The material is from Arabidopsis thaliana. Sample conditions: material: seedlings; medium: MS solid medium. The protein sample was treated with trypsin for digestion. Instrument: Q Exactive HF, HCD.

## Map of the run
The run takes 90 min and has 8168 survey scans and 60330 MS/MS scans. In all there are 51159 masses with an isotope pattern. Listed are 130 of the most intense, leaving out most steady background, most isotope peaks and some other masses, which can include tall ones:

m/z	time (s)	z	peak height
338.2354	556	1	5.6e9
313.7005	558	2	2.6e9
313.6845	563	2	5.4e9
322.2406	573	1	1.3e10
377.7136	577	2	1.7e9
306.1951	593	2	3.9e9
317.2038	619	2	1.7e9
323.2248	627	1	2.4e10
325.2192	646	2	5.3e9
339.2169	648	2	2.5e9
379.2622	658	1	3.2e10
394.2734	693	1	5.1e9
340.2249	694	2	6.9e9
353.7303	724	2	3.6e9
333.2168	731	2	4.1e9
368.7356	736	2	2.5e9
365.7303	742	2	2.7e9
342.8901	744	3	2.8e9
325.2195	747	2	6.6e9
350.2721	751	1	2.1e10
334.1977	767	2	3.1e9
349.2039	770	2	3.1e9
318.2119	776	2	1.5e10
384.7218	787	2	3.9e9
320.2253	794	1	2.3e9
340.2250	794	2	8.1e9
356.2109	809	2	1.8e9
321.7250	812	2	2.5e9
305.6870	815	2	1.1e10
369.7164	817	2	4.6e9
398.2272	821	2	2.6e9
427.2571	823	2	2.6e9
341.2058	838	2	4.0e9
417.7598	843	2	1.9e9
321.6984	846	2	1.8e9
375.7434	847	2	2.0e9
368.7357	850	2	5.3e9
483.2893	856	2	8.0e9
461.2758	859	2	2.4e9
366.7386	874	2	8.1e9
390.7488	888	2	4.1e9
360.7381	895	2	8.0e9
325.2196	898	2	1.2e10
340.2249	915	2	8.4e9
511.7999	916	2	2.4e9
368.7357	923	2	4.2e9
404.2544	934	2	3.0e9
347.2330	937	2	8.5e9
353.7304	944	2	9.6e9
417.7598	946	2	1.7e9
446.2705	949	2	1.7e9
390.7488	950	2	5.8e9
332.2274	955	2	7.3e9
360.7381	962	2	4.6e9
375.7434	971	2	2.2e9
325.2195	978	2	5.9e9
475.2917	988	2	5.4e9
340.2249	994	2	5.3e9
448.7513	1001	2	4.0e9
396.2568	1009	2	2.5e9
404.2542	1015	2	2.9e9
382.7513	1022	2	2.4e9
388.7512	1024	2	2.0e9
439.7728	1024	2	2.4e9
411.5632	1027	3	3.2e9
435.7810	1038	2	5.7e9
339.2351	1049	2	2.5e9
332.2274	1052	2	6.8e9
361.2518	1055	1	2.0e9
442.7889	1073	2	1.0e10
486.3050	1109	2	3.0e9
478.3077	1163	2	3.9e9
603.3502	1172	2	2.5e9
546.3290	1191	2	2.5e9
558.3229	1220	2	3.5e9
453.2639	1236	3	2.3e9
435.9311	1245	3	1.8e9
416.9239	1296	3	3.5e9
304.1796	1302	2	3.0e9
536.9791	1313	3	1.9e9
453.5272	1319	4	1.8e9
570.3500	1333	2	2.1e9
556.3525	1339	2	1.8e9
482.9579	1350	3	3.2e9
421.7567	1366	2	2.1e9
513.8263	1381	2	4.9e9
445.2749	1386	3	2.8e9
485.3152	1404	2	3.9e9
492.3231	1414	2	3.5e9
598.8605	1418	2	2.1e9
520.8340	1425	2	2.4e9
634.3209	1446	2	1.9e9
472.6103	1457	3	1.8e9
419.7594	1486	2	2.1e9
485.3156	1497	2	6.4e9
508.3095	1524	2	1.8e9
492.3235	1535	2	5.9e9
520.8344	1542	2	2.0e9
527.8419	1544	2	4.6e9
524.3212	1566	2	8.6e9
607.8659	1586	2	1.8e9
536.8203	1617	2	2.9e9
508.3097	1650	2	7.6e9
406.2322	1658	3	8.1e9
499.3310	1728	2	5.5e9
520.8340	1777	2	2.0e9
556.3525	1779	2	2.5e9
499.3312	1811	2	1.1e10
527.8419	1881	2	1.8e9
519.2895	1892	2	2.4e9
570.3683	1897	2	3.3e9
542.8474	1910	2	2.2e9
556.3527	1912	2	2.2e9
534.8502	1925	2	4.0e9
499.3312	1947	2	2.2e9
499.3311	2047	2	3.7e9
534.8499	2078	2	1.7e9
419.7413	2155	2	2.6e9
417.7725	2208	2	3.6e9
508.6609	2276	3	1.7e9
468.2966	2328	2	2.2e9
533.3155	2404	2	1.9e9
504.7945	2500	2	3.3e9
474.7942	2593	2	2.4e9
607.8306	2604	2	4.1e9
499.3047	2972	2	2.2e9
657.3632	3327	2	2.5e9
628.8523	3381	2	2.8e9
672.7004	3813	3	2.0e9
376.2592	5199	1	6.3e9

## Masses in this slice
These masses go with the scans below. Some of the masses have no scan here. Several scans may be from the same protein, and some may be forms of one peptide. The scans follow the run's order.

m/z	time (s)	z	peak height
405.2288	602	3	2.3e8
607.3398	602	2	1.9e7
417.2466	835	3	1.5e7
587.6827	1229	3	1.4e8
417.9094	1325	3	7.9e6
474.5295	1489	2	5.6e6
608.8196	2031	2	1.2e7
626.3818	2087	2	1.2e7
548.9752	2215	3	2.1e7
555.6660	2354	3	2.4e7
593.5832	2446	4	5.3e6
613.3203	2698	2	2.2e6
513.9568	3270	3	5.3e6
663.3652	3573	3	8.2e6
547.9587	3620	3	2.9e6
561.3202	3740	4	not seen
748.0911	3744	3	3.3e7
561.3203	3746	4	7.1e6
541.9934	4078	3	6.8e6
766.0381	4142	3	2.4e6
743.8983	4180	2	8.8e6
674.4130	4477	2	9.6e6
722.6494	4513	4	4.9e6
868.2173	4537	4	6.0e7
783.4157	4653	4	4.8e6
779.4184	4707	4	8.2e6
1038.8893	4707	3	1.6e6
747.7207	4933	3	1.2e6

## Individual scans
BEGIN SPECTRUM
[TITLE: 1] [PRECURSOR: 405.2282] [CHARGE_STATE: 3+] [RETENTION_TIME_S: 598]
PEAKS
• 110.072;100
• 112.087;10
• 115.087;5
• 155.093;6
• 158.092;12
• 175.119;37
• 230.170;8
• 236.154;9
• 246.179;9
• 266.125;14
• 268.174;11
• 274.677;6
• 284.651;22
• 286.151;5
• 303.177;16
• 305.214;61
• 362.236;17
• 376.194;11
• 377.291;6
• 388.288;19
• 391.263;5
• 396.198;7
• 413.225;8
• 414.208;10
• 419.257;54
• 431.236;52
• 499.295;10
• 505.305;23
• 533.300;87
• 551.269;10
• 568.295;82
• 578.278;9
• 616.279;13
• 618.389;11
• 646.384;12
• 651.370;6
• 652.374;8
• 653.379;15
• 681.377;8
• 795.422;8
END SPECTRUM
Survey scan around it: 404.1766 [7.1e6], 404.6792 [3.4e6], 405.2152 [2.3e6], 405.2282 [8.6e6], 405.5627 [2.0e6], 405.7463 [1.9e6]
Best hit: (+304.21)-NNIHQQR
Assignment confidence: firm, 99%
Fragment matches: imm H 110.072, imm R-NH3 112.087, y1-NH3+ 158.092, y1+ 175.119, int HQ 266.125, y4++ 284.651, y2-NH3+ 286.151, y2+ 303.177, tag ion 305.214, a1+ 391.263, y3-H2O+ 413.225, y3-NH3+ 414.208, b1+ 419.257, y3+ 431.236, a2+ 505.305, b2+ 533.300, y4-NH3+ 551.269, y4+ 568.295, a3+ 618.389, b3+ 646.384, y5+ 681.377, y6+ 795.422

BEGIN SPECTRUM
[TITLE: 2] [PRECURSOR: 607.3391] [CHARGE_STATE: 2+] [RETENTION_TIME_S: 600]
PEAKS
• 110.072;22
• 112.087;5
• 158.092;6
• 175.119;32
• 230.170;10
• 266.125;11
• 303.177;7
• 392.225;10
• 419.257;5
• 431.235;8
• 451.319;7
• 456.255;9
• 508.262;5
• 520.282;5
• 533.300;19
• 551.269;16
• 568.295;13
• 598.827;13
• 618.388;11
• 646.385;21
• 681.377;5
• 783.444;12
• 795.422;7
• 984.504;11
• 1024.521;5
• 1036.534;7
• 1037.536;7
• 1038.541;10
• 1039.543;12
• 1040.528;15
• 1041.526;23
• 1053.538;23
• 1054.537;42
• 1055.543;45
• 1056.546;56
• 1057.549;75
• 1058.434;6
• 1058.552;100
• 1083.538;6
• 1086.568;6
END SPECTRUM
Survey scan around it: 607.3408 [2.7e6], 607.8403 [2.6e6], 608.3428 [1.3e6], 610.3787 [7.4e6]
The same neutral mass as scan 1, at another charge and at about the same time. Recurring here: scan 1's b2+, b3+, y1+, y2+, y3+, y4+, y5+ and y6+.
Best hit: (+304.21)-NNIHQQR
Assignment confidence: firm, 99%
Fragment matches: imm H 110.072, imm R-NH3 112.087, y1-NH3+ 158.092, y1+ 175.119, y2+ 303.177, b4++ 392.225, b1+ 419.257, y3+ 431.235, b5++ 456.255, b6++ 520.282, b2+ 533.300, y4-NH3+ 551.269, y4+ 568.295, parent-NH3++ 598.827, a3+ 618.388, b3+ 646.385, y5+ 681.377, b4+ 783.444, y6+ 795.422

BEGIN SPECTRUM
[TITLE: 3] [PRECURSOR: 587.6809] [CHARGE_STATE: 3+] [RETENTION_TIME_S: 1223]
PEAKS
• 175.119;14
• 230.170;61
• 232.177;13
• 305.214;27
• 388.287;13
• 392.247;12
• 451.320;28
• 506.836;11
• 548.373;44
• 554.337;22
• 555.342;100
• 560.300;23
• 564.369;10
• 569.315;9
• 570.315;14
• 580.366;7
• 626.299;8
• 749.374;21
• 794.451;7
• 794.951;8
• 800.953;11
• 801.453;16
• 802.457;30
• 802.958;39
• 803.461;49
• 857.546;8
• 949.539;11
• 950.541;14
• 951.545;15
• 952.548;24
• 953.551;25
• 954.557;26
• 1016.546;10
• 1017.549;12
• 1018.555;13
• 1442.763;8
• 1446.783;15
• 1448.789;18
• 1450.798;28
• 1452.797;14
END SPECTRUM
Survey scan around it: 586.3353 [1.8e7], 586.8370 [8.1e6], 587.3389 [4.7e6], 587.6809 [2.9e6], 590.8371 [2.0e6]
Best hit: (+304.21)-SQNDK(+304.21)EK(+304.21)
Assignment confidence: firm, 98%
Fragment matches: tag ion 305.214, b1+ 392.247, y1+ 451.320, y3++ 506.836, y4-H2O++ 555.342, y2+ 580.366, b4+ 749.374

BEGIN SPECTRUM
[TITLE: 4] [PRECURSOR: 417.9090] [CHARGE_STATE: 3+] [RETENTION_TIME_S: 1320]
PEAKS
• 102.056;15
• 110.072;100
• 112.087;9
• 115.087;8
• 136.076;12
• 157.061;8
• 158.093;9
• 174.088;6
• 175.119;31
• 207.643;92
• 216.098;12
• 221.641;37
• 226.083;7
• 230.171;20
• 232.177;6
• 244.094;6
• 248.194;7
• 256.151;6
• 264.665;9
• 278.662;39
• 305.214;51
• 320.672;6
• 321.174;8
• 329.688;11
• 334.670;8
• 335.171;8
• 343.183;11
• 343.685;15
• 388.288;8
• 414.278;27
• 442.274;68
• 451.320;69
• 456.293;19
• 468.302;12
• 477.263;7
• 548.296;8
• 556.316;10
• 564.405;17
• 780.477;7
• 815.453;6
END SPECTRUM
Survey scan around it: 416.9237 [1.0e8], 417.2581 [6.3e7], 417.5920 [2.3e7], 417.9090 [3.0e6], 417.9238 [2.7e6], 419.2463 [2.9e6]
Best hit: (+304.21)-DGYRPIAR
Assignment confidence: good, 90%
Fragment matches: imm R-NH3 112.087, imm Y 136.076, y1-NH3+ 158.093, y1+ 175.119, tag ion 305.214, y4+ 456.293, b2+ 477.263, y7-NH3+ 815.453

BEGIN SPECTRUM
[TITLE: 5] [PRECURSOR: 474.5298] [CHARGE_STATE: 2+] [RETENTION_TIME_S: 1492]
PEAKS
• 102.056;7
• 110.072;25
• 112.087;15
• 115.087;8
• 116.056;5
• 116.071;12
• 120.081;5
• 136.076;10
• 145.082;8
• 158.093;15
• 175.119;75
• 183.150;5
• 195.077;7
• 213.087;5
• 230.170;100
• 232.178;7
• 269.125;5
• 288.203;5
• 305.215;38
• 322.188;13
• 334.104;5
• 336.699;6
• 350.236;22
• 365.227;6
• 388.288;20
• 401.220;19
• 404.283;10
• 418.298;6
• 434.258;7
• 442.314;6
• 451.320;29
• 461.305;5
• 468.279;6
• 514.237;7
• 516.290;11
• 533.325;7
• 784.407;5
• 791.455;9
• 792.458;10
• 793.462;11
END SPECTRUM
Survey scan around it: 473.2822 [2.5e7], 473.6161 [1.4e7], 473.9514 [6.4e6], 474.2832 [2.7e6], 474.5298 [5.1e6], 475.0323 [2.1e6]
Best hit: no confident match

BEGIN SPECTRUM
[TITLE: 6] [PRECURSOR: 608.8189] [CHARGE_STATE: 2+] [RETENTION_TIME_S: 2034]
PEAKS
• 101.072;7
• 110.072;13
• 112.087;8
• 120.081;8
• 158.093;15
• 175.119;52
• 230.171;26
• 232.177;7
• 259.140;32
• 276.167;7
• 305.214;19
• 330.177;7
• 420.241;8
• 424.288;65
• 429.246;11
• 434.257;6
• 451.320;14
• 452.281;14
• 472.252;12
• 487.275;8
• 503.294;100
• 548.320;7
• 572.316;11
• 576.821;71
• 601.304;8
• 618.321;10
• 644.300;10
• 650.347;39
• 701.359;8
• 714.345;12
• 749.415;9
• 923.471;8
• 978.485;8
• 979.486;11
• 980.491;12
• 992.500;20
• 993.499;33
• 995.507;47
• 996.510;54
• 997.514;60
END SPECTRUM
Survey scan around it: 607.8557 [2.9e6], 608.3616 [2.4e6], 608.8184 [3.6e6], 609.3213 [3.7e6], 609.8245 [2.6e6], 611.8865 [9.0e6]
Best hit: (+304.21)-FM(+15.99)DVQTR
Assignment confidence: firm, 99%
Fragment matches: imm Q 101.072, imm R-NH3 112.087, imm F 120.081, y1-NH3+ 158.093, y1+ 175.119, y2-NH3+ 259.140, y2+ 276.167, tag ion 305.214, a1+ 424.288, b1+ 452.281, y4+ 503.294, parent-CH4SO++ 576.821, y5+ 618.321, b3-CH4SO+ 650.347, y6-CH4SO+ 701.359, b3+ 714.345, b4-CH4SO+ 749.415, b5-H2O+ 923.471

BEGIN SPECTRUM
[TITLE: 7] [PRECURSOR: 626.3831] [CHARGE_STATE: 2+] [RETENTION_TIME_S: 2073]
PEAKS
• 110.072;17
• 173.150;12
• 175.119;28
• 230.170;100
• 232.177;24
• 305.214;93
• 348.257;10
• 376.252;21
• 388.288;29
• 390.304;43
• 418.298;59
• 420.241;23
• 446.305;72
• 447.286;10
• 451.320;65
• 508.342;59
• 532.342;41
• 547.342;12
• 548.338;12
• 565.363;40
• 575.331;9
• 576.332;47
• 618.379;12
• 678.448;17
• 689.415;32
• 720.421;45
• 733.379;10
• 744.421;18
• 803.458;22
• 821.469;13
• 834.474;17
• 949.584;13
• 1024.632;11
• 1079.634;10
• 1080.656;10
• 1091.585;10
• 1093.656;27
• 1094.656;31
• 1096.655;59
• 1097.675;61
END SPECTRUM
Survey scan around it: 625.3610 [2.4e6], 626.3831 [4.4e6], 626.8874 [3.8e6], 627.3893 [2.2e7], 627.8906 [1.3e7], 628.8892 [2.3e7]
Best hit: (+304.21)-LGGPDGK(+304.21)
Assignment confidence: tentative, 60%
Fragment matches: tag ion 305.214, a1+ 390.304, b1+ 418.298, y1+ 451.320, y2+ 508.342, b3+ 532.342, y4+ 720.421, b5+ 744.421

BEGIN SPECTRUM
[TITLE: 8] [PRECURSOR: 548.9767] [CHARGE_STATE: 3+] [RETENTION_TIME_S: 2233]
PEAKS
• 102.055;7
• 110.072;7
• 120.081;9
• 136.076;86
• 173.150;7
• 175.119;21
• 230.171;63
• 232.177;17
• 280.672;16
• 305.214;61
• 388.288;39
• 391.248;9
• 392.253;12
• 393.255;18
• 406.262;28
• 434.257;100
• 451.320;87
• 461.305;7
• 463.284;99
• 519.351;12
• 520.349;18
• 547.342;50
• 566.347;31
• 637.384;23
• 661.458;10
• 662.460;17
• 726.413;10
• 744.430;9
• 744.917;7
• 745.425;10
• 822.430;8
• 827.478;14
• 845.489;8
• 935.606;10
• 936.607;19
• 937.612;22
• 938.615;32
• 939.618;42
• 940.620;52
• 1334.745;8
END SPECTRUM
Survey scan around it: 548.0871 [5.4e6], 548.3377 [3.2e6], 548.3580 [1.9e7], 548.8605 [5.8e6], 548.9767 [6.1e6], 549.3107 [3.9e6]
Best hit: (+304.21)-TGPPSTYADK(+304.21)
Assignment confidence: firm, 99%
Fragment matches: imm Y 136.076, tag ion 305.214, b1+ 406.262, y1+ 451.320, b2+ 463.284, y2+ 566.347, y3+ 637.384, b5-H2O+ 726.413

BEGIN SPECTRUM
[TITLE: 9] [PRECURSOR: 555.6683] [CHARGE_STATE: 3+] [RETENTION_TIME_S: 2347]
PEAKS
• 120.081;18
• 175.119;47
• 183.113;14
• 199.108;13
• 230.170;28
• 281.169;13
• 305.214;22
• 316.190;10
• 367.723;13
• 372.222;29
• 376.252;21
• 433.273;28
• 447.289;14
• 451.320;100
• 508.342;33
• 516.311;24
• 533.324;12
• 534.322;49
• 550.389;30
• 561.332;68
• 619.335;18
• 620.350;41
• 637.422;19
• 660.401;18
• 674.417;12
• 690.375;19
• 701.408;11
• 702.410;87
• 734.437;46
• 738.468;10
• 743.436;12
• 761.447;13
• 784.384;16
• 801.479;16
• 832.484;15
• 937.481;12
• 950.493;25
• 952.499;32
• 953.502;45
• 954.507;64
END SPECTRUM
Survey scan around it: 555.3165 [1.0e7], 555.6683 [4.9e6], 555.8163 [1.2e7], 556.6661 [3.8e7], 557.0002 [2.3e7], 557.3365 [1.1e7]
Best hit: (+304.21)-GAQVTAVPEGK(+304.21)
Assignment confidence: firm, 98%
Fragment matches: tag ion 305.214, y4++ 367.723, b2+ 433.273, y1+ 451.320, y2+ 508.342, b3+ 561.332, b4+ 660.401, y4+ 734.437, b5-H2O+ 743.436, b5+ 761.447, b6+ 832.484

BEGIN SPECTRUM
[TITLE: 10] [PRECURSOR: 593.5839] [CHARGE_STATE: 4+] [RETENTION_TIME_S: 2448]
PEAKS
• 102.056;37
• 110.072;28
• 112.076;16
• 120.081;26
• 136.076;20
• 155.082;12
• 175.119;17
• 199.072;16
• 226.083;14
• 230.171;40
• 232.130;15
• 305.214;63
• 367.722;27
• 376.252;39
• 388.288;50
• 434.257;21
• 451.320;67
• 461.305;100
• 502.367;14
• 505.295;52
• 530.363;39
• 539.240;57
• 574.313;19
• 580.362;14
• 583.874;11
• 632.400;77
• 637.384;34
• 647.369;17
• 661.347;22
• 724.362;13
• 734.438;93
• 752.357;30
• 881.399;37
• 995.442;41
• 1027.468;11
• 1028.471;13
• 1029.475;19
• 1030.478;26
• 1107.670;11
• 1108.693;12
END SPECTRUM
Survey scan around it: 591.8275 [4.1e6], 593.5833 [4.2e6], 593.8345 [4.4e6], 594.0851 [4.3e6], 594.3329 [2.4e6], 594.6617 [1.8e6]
Best hit: (+304.21)-AESC(+57.02)ENLPK(+304.21)PGEK(+304.21)
Assignment confidence: firm, 99%
Fragment matches: imm E 102.056, int PG 155.082, tag ion 305.214, y4++ 367.722, b1+ 376.252, y1+ 451.320, int PK(+304.21)-CO 502.367, b2+ 505.295, int PK(+304.21) 530.363, b3-H2O+ 574.313, y2+ 580.362, y5++ 583.874, y6++ 632.400, y3+ 637.384, a4+ 724.362, y4+ 734.438, b4+ 752.357, b5+ 881.399, b6+ 995.442

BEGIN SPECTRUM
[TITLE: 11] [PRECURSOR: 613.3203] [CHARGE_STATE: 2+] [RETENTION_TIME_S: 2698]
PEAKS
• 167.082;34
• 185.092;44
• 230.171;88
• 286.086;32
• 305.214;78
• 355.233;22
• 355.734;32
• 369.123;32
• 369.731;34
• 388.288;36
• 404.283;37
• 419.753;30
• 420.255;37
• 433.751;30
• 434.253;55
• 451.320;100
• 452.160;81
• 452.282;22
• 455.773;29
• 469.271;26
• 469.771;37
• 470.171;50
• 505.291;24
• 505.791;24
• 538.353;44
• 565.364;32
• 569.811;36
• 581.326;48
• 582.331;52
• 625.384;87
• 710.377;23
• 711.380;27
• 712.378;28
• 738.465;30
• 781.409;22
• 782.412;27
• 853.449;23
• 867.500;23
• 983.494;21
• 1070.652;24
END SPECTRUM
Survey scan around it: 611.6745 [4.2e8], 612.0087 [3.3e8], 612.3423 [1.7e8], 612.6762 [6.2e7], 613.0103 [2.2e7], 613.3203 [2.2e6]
Best hit: unassigned

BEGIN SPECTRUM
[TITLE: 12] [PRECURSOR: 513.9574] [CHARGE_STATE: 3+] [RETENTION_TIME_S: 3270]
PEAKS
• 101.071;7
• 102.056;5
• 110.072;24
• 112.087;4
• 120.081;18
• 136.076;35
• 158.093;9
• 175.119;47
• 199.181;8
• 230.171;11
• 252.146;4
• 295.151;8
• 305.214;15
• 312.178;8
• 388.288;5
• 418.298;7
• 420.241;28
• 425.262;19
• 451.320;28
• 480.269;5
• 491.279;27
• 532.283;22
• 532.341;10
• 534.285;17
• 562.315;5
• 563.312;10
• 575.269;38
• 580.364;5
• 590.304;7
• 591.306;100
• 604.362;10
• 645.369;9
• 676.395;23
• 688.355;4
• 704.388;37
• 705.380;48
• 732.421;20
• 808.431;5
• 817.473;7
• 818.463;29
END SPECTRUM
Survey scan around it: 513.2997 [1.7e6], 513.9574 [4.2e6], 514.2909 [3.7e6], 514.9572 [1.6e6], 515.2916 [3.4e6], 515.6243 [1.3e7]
Best hit: (+304.21)-ADLQYIGVSNR
Assignment confidence: good, 90%
Fragment matches: imm Q 101.071, imm R-NH3 112.087, imm Y 136.076, y1-NH3+ 158.093, y1+ 175.119, tag ion 305.214, b2+ 491.279, y5+ 532.283, b3+ 604.362, y6+ 645.369, b4+ 732.421, y7+ 808.431

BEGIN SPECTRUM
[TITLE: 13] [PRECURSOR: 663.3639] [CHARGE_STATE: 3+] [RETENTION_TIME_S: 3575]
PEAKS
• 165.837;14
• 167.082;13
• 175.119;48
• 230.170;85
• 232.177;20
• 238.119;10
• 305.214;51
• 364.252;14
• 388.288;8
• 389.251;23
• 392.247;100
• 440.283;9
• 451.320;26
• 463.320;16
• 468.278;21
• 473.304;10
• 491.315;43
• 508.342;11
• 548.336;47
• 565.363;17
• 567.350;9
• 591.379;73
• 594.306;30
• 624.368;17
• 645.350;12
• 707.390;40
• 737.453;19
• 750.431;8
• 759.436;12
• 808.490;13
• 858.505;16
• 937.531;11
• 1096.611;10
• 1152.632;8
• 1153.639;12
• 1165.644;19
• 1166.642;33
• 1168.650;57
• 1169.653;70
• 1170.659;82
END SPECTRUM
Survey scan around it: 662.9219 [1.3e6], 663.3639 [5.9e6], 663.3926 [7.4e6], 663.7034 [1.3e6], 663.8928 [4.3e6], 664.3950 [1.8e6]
Best hit: (+304.21)-SSDIPSAVLSEM(+15.99)K(+304.21)
Assignment confidence: good, 90%
Fragment matches: tag ion 305.214, a1+ 364.252, b1+ 392.247, y1+ 451.320, int PSAVL 468.278, b3+ 594.306, b4+ 707.390, y4-CH4SO+ 750.431, y8-H2O+ 1166.642
Probably mixed in: (+304.21)-YVGLAETIR (2+), giving y1+ 175.119, y3+ 389.251, b2+ 567.350, b3+ 624.368, b4+ 737.453, y7+ 759.436, b5+ 808.490, y8+ 858.505, b6+ 937.531

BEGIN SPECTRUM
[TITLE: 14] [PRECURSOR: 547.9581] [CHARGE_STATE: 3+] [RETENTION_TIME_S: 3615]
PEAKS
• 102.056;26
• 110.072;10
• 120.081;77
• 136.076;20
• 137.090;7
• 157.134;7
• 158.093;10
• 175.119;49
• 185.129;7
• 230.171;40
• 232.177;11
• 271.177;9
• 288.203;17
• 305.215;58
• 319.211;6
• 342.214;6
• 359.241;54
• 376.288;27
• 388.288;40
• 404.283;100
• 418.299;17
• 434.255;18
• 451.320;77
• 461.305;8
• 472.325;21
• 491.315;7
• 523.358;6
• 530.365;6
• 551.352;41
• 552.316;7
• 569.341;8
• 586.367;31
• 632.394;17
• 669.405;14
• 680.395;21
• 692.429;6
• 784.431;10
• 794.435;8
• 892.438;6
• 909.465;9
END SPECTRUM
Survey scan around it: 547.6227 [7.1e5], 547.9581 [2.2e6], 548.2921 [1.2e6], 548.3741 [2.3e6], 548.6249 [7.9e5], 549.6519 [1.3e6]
Best hit: (+304.21)-VFENDM(+15.99)NIALR
Assignment confidence: firm, 99%
Fragment matches: imm E 102.056, imm F 120.081, int IA-CO 157.134, y1-NH3+ 158.093, y1+ 175.119, int IA 185.129, y2-NH3+ 271.177, y2+ 288.203, tag ion 305.215, y3-NH3+ 342.214, y3+ 359.241, a1+ 376.288, b1+ 404.283, y4+ 472.325, a2+ 523.358, b2+ 551.352, y5-NH3+ 569.341, y5+ 586.367, y6-CH4SO+ 669.405, b3+ 680.395, y7-CH4SO+ 784.431, b4+ 794.435, b5-NH3+ 892.438, b5+ 909.465

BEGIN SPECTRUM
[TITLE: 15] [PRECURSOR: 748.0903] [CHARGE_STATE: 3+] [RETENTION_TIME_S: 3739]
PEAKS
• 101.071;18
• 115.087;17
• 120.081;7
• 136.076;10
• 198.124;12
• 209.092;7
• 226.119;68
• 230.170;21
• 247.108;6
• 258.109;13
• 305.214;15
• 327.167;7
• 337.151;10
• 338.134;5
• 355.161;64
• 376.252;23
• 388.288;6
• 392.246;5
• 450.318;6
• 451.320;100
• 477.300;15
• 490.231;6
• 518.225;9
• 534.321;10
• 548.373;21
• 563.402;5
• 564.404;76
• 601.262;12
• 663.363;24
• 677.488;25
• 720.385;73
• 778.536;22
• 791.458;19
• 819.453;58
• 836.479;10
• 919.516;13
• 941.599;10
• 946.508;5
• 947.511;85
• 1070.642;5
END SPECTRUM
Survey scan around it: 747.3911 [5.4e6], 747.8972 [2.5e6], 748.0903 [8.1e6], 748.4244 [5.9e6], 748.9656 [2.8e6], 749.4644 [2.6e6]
Best hit: (+304.21)-ATGEGVQPQEYTLIK(+304.21)
Assignment confidence: firm, 99%
Fragment matches: imm Q 101.071, imm Y 136.076, int QP-CO 198.124, int QP 226.119, int QE 258.109, tag ion 305.214, int PQE-H2O 337.151, int PQE 355.161, b1+ 376.252, y1+ 451.320, b2+ 477.300, int PQEY 518.225, b3+ 534.321, y2+ 564.404, b4+ 663.363, y3+ 677.488, b5+ 720.385, y4+ 778.536, a6+ 791.458, b6+ 819.453, a7+ 919.516, y5+ 941.599, b7+ 947.511, y6+ 1070.642

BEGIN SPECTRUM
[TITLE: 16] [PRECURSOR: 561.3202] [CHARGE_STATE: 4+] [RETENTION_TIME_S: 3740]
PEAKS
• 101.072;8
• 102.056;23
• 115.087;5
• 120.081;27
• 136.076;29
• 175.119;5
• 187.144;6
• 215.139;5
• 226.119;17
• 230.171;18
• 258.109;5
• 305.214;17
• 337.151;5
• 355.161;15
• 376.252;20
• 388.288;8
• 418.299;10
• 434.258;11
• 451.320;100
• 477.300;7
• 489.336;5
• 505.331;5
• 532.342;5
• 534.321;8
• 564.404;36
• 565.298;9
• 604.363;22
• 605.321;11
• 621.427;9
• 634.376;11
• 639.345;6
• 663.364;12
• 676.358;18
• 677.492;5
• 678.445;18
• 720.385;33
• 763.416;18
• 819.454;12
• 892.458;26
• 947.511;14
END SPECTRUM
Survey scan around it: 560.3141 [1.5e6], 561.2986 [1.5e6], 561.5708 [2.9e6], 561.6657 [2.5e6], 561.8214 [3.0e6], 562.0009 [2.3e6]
The same neutral mass as scan 15, in a different charge state and at about the same time. Shared peaks include that scan's b3+, b4+, b5+, b6+, b7+, y1+, y2+ and y3+.
Best hit: (+304.21)-ATGEGVQPQEYTLIK(+304.21)
Assignment confidence: firm, 99%
Fragment matches: imm Q 101.072, imm E 102.056, imm Y 136.076, int TL-CO 187.144, int TL 215.139, int QP 226.119, int QE 258.109, tag ion 305.214, int PQE-H2O 337.151, int PQE 355.161, b1+ 376.252, y1+ 451.320, b2+ 477.300, b3+ 534.321, y2+ 564.404, b4+ 663.364, y3+ 677.492, b5+ 720.385, b6+ 819.454, b7+ 947.511

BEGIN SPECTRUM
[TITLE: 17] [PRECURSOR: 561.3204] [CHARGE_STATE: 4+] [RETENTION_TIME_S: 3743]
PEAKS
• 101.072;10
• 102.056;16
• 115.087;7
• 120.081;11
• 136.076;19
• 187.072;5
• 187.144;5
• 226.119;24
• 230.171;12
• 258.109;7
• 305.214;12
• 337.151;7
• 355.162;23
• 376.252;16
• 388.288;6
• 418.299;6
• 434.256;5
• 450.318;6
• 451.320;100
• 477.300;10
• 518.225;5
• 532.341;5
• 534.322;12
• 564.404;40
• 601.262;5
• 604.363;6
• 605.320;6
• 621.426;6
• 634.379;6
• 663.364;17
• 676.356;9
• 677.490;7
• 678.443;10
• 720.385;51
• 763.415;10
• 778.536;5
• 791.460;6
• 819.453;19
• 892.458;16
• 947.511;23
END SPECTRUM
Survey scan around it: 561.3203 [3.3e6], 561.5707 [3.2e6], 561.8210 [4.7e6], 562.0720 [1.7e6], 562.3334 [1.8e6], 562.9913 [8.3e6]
Same precursor as scan 16 and at about the same time. Recurring here: scan 16's b3+, b4+, b5+, b6+, b7+, y1+, y2+ and y3+.
Best hit: (+304.21)-ATGEGVQPQEYTLIK(+304.21)
Assignment confidence: firm, 99%
Fragment matches: imm Q 101.072, imm E 102.056, imm Y 136.076, int GE 187.072, int QP 226.119, int QE 258.109, tag ion 305.214, int PQE-H2O 337.151, int PQE 355.162, b1+ 376.252, y1+ 451.320, b2+ 477.300, int PQEY 518.225, b3+ 534.322, y2+ 564.404, b4+ 663.364, y3+ 677.490, b5+ 720.385, y4+ 778.536, a6+ 791.460, b6+ 819.453, b7+ 947.511

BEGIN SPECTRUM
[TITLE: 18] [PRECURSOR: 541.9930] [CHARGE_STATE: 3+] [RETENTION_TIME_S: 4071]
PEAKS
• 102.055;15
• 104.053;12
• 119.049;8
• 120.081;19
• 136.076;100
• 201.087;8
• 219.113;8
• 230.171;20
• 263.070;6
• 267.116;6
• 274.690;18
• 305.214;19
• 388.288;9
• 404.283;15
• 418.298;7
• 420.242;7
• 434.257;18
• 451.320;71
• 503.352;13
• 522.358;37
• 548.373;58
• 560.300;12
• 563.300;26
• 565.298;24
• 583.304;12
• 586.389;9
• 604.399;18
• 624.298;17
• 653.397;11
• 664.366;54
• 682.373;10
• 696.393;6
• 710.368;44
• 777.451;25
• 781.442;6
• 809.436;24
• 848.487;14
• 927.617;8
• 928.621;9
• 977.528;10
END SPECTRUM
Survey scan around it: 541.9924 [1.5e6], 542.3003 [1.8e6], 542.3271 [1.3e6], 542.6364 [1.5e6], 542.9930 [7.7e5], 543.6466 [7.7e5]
Best hit: (+304.21)-EMVLAEVPK(+304.21)
Assignment confidence: firm, 99%
Fragment matches: imm E 102.055, imm M 104.053, y2++ 274.690, tag ion 305.214, b1+ 434.257, y1+ 451.320, y2+ 548.373, b2+ 565.298, b3+ 664.366, b4+ 777.451, b5+ 848.487, b6+ 977.528

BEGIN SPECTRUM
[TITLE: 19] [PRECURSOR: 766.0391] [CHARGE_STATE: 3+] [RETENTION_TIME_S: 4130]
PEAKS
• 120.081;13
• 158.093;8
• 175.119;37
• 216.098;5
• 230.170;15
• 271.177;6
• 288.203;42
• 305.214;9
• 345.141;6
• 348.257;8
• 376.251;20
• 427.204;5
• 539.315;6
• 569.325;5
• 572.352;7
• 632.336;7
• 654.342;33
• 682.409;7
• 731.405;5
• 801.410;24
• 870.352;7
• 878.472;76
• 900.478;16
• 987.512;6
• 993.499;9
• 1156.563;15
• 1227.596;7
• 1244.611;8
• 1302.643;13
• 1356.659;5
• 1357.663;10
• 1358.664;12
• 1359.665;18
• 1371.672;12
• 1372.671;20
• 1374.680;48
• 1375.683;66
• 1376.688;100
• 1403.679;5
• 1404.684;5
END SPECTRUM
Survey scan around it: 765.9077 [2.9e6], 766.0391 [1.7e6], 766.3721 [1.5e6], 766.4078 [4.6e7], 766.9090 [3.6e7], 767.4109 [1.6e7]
Best hit: (+304.21)-YTIFSPLDGQPC(+57.02)ADHDR
Assignment confidence: good, 90%
Fragment matches: imm F 120.081, y1-NH3+ 158.093, y1+ 175.119, tag ion 305.214, y3+ 427.204, b2+ 569.325, b3+ 682.409, y7+ 870.352
Probably mixed in: (+304.21)-AYDFVSQEIR (2+), giving y2+ 288.203, b2+ 539.315, y5+ 632.336, b3+ 654.342, y6+ 731.405, b4+ 801.410, y7+ 878.472, b5+ 900.478, b6+ 987.512, y8+ 993.499, y9+ 1156.563, b8+ 1244.611

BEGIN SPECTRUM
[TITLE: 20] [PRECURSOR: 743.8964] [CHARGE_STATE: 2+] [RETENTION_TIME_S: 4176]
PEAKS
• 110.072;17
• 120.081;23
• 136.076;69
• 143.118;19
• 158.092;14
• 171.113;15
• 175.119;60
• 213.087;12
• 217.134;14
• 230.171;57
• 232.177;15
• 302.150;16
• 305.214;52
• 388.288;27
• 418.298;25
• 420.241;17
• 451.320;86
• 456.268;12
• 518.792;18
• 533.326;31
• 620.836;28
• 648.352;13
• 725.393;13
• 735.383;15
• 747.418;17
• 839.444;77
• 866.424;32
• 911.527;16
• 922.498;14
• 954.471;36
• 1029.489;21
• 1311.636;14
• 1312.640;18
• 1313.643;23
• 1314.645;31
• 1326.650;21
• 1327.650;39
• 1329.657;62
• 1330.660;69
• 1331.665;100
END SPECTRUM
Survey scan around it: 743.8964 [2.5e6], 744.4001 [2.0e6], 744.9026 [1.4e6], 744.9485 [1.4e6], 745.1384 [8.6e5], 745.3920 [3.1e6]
Best hit: (+304.21)-LDDSMYLVAR
Assignment confidence: firm, 99%
Fragment matches: imm Y 136.076, y1-NH3+ 158.092, y1+ 175.119, tag ion 305.214, b1+ 418.298, b2+ 533.326, b3+ 648.352, b4+ 735.383, y7+ 839.444, b5+ 866.424, y8+ 954.471, b6+ 1029.489

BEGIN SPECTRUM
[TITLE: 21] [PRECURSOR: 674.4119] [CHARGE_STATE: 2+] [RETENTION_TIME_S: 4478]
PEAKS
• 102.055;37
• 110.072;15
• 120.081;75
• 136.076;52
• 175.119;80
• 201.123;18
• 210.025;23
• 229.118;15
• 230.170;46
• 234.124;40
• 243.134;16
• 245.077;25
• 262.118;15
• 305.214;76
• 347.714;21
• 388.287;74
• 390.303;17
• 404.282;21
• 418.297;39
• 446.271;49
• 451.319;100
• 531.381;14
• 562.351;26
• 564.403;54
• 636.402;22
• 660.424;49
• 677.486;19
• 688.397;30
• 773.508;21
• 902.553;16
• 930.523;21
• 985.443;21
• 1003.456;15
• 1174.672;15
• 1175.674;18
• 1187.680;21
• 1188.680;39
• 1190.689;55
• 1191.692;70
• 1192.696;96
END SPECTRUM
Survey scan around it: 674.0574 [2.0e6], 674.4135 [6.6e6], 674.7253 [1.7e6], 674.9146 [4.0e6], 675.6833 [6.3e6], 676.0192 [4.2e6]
Best hit: (+304.21)-LLEIEATVR
Assignment confidence: firm, 99%
Fragment matches: imm E 102.055, y1+ 175.119, tag ion 305.214, a1+ 390.303, b1+ 418.297, y4+ 446.271, b2+ 531.381, b3+ 660.424, y6+ 688.397, b4+ 773.508, b5+ 902.553, y8+ 930.523

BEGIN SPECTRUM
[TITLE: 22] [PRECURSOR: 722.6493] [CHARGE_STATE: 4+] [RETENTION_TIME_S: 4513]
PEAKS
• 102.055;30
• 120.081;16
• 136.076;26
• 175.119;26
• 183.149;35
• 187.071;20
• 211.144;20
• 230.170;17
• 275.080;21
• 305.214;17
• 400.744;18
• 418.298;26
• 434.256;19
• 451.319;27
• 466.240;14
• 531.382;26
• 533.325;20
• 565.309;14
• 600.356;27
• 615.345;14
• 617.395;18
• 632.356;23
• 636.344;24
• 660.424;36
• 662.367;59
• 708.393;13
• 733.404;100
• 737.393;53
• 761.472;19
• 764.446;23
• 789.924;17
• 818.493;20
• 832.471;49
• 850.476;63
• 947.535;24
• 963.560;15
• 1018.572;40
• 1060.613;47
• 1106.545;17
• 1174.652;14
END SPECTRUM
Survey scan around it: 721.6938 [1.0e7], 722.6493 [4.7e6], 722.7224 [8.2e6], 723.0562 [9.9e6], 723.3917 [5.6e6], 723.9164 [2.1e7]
Best hit: (+304.21)-LIETGEAIIYSEPEK(+304.21)PVM(+15.99)SR via the M+1 peak
Assignment confidence: good, 90%
Fragment matches: imm E 102.055, imm Y 136.076, y1+ 175.119, tag ion 305.214, b1+ 418.298, b2+ 531.382, y8-CH4SO++ 600.356, y8++ 632.356, b3+ 660.424, b4+ 761.472, b5+ 818.493, b6+ 947.535, b7+ 1018.572

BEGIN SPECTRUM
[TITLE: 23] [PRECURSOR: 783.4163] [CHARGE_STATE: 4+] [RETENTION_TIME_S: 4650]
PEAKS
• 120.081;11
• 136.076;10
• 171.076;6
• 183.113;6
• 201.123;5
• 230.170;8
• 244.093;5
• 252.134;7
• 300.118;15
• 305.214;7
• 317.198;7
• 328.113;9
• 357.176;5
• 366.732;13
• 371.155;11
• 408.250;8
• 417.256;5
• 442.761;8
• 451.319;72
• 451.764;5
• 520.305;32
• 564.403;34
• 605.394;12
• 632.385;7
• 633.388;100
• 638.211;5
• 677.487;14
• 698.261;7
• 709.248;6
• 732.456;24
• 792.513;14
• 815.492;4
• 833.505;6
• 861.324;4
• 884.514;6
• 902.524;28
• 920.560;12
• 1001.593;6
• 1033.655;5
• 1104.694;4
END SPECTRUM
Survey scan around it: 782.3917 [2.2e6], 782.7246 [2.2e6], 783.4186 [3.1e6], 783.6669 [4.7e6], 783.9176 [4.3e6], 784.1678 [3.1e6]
Best hit: (+304.21)-GTGIVTSVPSDAPDDYM(+15.99)ALQDLIK(+304.21)
Assignment confidence: good, 90%
Fragment matches: imm Y 136.076, int VT-H2O 183.113, int VT 201.123, int QD 244.093, int PSD 300.118, tag ion 305.214, int PDD 328.113, int LQD 357.176, int PSDA 371.155, y1+ 451.319, b3+ 520.305, y2+ 564.403, a4+ 605.394, b4+ 633.388, int PDDYM(+15.99) 638.211, y3+ 677.487, int PDDYM(+15.99)A 709.248, b5+ 732.456, y4+ 792.513, b6-H2O+ 815.492, b6+ 833.505, b7-H2O+ 902.524, b8-H2O+ 1001.593, y6+ 1033.655, y7+ 1104.694

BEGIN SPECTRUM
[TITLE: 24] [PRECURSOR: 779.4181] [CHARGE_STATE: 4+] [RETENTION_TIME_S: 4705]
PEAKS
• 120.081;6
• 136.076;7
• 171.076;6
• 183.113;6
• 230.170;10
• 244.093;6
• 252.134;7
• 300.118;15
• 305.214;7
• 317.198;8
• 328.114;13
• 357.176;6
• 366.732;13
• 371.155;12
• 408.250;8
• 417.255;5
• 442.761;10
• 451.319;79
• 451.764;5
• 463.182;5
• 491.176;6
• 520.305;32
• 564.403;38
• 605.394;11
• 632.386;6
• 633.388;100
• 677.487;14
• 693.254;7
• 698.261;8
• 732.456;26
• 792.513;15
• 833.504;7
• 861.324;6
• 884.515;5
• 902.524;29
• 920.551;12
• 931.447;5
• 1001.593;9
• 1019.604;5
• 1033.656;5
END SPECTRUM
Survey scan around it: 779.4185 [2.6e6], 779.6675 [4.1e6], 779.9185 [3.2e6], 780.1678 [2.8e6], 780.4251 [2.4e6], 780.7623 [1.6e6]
Compared with scan 23, this peptide measures about 15.99 Da lighter. Shared peaks include that scan's b4+, b5+, b6+, y1+, y2+, y3+, y4+ and y6+.
Best hit: (+304.21)-GTGIVTSVPSDAPDDYMALQDLIK(+304.21)
Assignment confidence: good, 90%
Fragment matches: imm Y 136.076, int QD 244.093, int PSD 300.118, tag ion 305.214, int PDD 328.114, int LQD 357.176, int PSDA 371.155, y1+ 451.319, int PDDY 491.176, b3+ 520.305, y2+ 564.403, a4+ 605.394, b4+ 633.388, y3+ 677.487, int PDDYMA 693.254, b5+ 732.456, y4+ 792.513, b6+ 833.504, b7-H2O+ 902.524, b8-H2O+ 1001.593, b8+ 1019.604, y6+ 1033.656

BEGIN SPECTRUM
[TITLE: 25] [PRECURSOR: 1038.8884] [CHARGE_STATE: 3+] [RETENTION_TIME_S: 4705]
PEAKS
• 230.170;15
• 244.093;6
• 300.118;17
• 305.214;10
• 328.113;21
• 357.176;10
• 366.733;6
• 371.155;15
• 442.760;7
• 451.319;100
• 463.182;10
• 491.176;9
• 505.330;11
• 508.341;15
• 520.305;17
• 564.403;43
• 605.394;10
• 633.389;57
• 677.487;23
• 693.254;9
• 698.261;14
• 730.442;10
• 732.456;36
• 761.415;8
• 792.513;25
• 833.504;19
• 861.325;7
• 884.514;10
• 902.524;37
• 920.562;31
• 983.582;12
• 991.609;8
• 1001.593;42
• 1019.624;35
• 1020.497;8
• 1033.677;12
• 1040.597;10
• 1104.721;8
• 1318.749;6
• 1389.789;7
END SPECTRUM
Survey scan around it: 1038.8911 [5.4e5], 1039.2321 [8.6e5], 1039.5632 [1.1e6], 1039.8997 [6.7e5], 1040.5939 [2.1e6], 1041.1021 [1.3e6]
Same neutral mass as scan 24, at another charge and at about the same time. Recurring here: scan 24's b3+, b4+, b5+, b6+, y1+, y2+, y3+ and y4+.
Best hit: (+304.21)-GTGIVTSVPSDAPDDYMALQDLIK(+304.21)
Assignment confidence: good, 90%
Fragment matches: int QD 244.093, int PSD 300.118, tag ion 305.214, int PDD 328.113, int LQD 357.176, int PSDA 371.155, y1+ 451.319, int PDDY 491.176, b3+ 520.305, y2+ 564.403, a4+ 605.394, b4+ 633.389, y3+ 677.487, int PDDYMA 693.254, b5+ 732.456, y4+ 792.513, b6+ 833.504, b7-H2O+ 902.524, b8-H2O+ 1001.593

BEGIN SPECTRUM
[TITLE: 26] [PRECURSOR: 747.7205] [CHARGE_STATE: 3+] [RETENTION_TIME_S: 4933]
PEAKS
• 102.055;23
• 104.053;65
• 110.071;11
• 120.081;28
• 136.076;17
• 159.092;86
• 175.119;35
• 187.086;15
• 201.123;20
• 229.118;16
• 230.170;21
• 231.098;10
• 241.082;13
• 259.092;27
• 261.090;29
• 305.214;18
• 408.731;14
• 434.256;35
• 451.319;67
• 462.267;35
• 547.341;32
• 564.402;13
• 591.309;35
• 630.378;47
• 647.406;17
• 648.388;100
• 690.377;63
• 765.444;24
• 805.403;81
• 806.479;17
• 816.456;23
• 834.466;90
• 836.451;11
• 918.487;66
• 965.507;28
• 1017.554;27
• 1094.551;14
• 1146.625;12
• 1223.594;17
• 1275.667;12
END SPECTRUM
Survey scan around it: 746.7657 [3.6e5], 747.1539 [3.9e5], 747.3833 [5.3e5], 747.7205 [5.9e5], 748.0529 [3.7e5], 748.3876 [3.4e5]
Best hit: (+304.21)-ELTWMEEVLDVESSLR via the M+1 peak
Assignment confidence: firm, 99%
Fragment matches: imm E 102.055, imm M 104.053, imm W 159.092, y1+ 175.119, int SL 201.123, int EV 229.118, int EE-CO 231.098, int EE-H2O 241.082, int EE 259.092, int ME 261.090, tag ion 305.214, b1+ 434.256, y4+ 462.267, b2+ 547.341, y5+ 591.309, b3-H2O+ 630.378, b3+ 648.388, y6+ 690.377, y7+ 805.403, b4-H2O+ 816.456, b4+ 834.466, y8+ 918.487, b5+ 965.507, y9+ 1017.554, b6+ 1094.551, b7+ 1223.594

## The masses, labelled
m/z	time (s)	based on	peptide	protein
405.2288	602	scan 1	(+304.21)-NNIHQQR	Eukaryotic translation initiation factor 3 subunit D (Q9FKV6)
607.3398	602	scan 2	(+304.21)-NNIHQQR	Eukaryotic translation initiation factor 3 subunit D (Q9FKV6)
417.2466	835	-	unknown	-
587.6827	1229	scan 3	(+304.21)-SQNDK(+304.21)EK(+304.21)	At1g09620
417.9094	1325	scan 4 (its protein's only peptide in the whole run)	(+304.21)-DGYRPIAR	BAM5 (rests on one peptide)
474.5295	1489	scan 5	unknown	-
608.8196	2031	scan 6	(+304.21)-FM(+15.99)DVQTR	At1g09620
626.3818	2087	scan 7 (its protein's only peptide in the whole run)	(+304.21)-LGGPDGK(+304.21) (uncertain)	Putative Ta11-like non-LTR retroelement protein (O80791), if the peptide is right (rests on one peptide)
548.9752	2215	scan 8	(+304.21)-TGPPSTYADK(+304.21)	At1g09620
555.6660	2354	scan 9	(+304.21)-GAQVTAVPEGK(+304.21)	At1g09620
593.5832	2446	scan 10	(+304.21)-AESC(+57.02)ENLPK(+304.21)PGEK(+304.21)	At1g09620
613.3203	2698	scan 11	unknown	-
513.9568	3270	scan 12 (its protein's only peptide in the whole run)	(+304.21)-ADLQYIGVSNR	Snurportin-1 (Q93ZD6) (rests on one peptide)
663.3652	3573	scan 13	(+304.21)-SSDIPSAVLSEM(+15.99)K(+304.21)	At1g09620
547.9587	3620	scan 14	(+304.21)-VFENDM(+15.99)NIALR	At1g09620
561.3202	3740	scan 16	(+304.21)-ATGEGVQPQEYTLIK(+304.21)	At1g09620
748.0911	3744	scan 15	(+304.21)-ATGEGVQPQEYTLIK(+304.21)	At1g09620
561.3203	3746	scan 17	(+304.21)-ATGEGVQPQEYTLIK(+304.21)	At1g09620
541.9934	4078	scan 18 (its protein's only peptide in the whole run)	(+304.21)-EMVLAEVPK(+304.21)	SPS3 (rests on one peptide)
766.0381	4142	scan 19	(+304.21)-YTIFSPLDGQPC(+57.02)ADHDR	At1g09620
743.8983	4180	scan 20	(+304.21)-LDDSMYLVAR	Eukaryotic translation initiation factor 3 subunit D (Q9FKV6)
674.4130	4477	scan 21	(+304.21)-LLEIEATVR	At1g09620
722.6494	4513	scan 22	(+304.21)-LIETGEAIIYSEPEK(+304.21)PVM(+15.99)SR via the M+1 peak	At1g09620
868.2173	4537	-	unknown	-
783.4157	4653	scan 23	(+304.21)-GTGIVTSVPSDAPDDYM(+15.99)ALQDLIK(+304.21)	At1g09620
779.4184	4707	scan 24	(+304.21)-GTGIVTSVPSDAPDDYMALQDLIK(+304.21)	At1g09620
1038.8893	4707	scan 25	(+304.21)-GTGIVTSVPSDAPDDYMALQDLIK(+304.21)	At1g09620
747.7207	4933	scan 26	(+304.21)-ELTWMEEVLDVESSLR via the M+1 peak	At1g09620

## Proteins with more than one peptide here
- Scans 1, 2 and 20: 2 peptides of Eukaryotic translation initiation factor 3 subunit D (At5g44320, Q9FKV6). These scans cover residues 165-171 and 381-390 of its 588 residues.
- Scans 3, 6, 8, 9, 10, 13, 14, 15, 16, 17, 19, 21, 22, 23, 24, 25 and 26: 13 peptides of Leucine--tRNA ligase, cytoplasmic (At1g09620, F4I116). These scans cover residues 14-22, 33-45, 241-272, 389-412, 456-462, 501-520, 648-660, 769-805, 851-857 and 928-938 of its 1091 residues.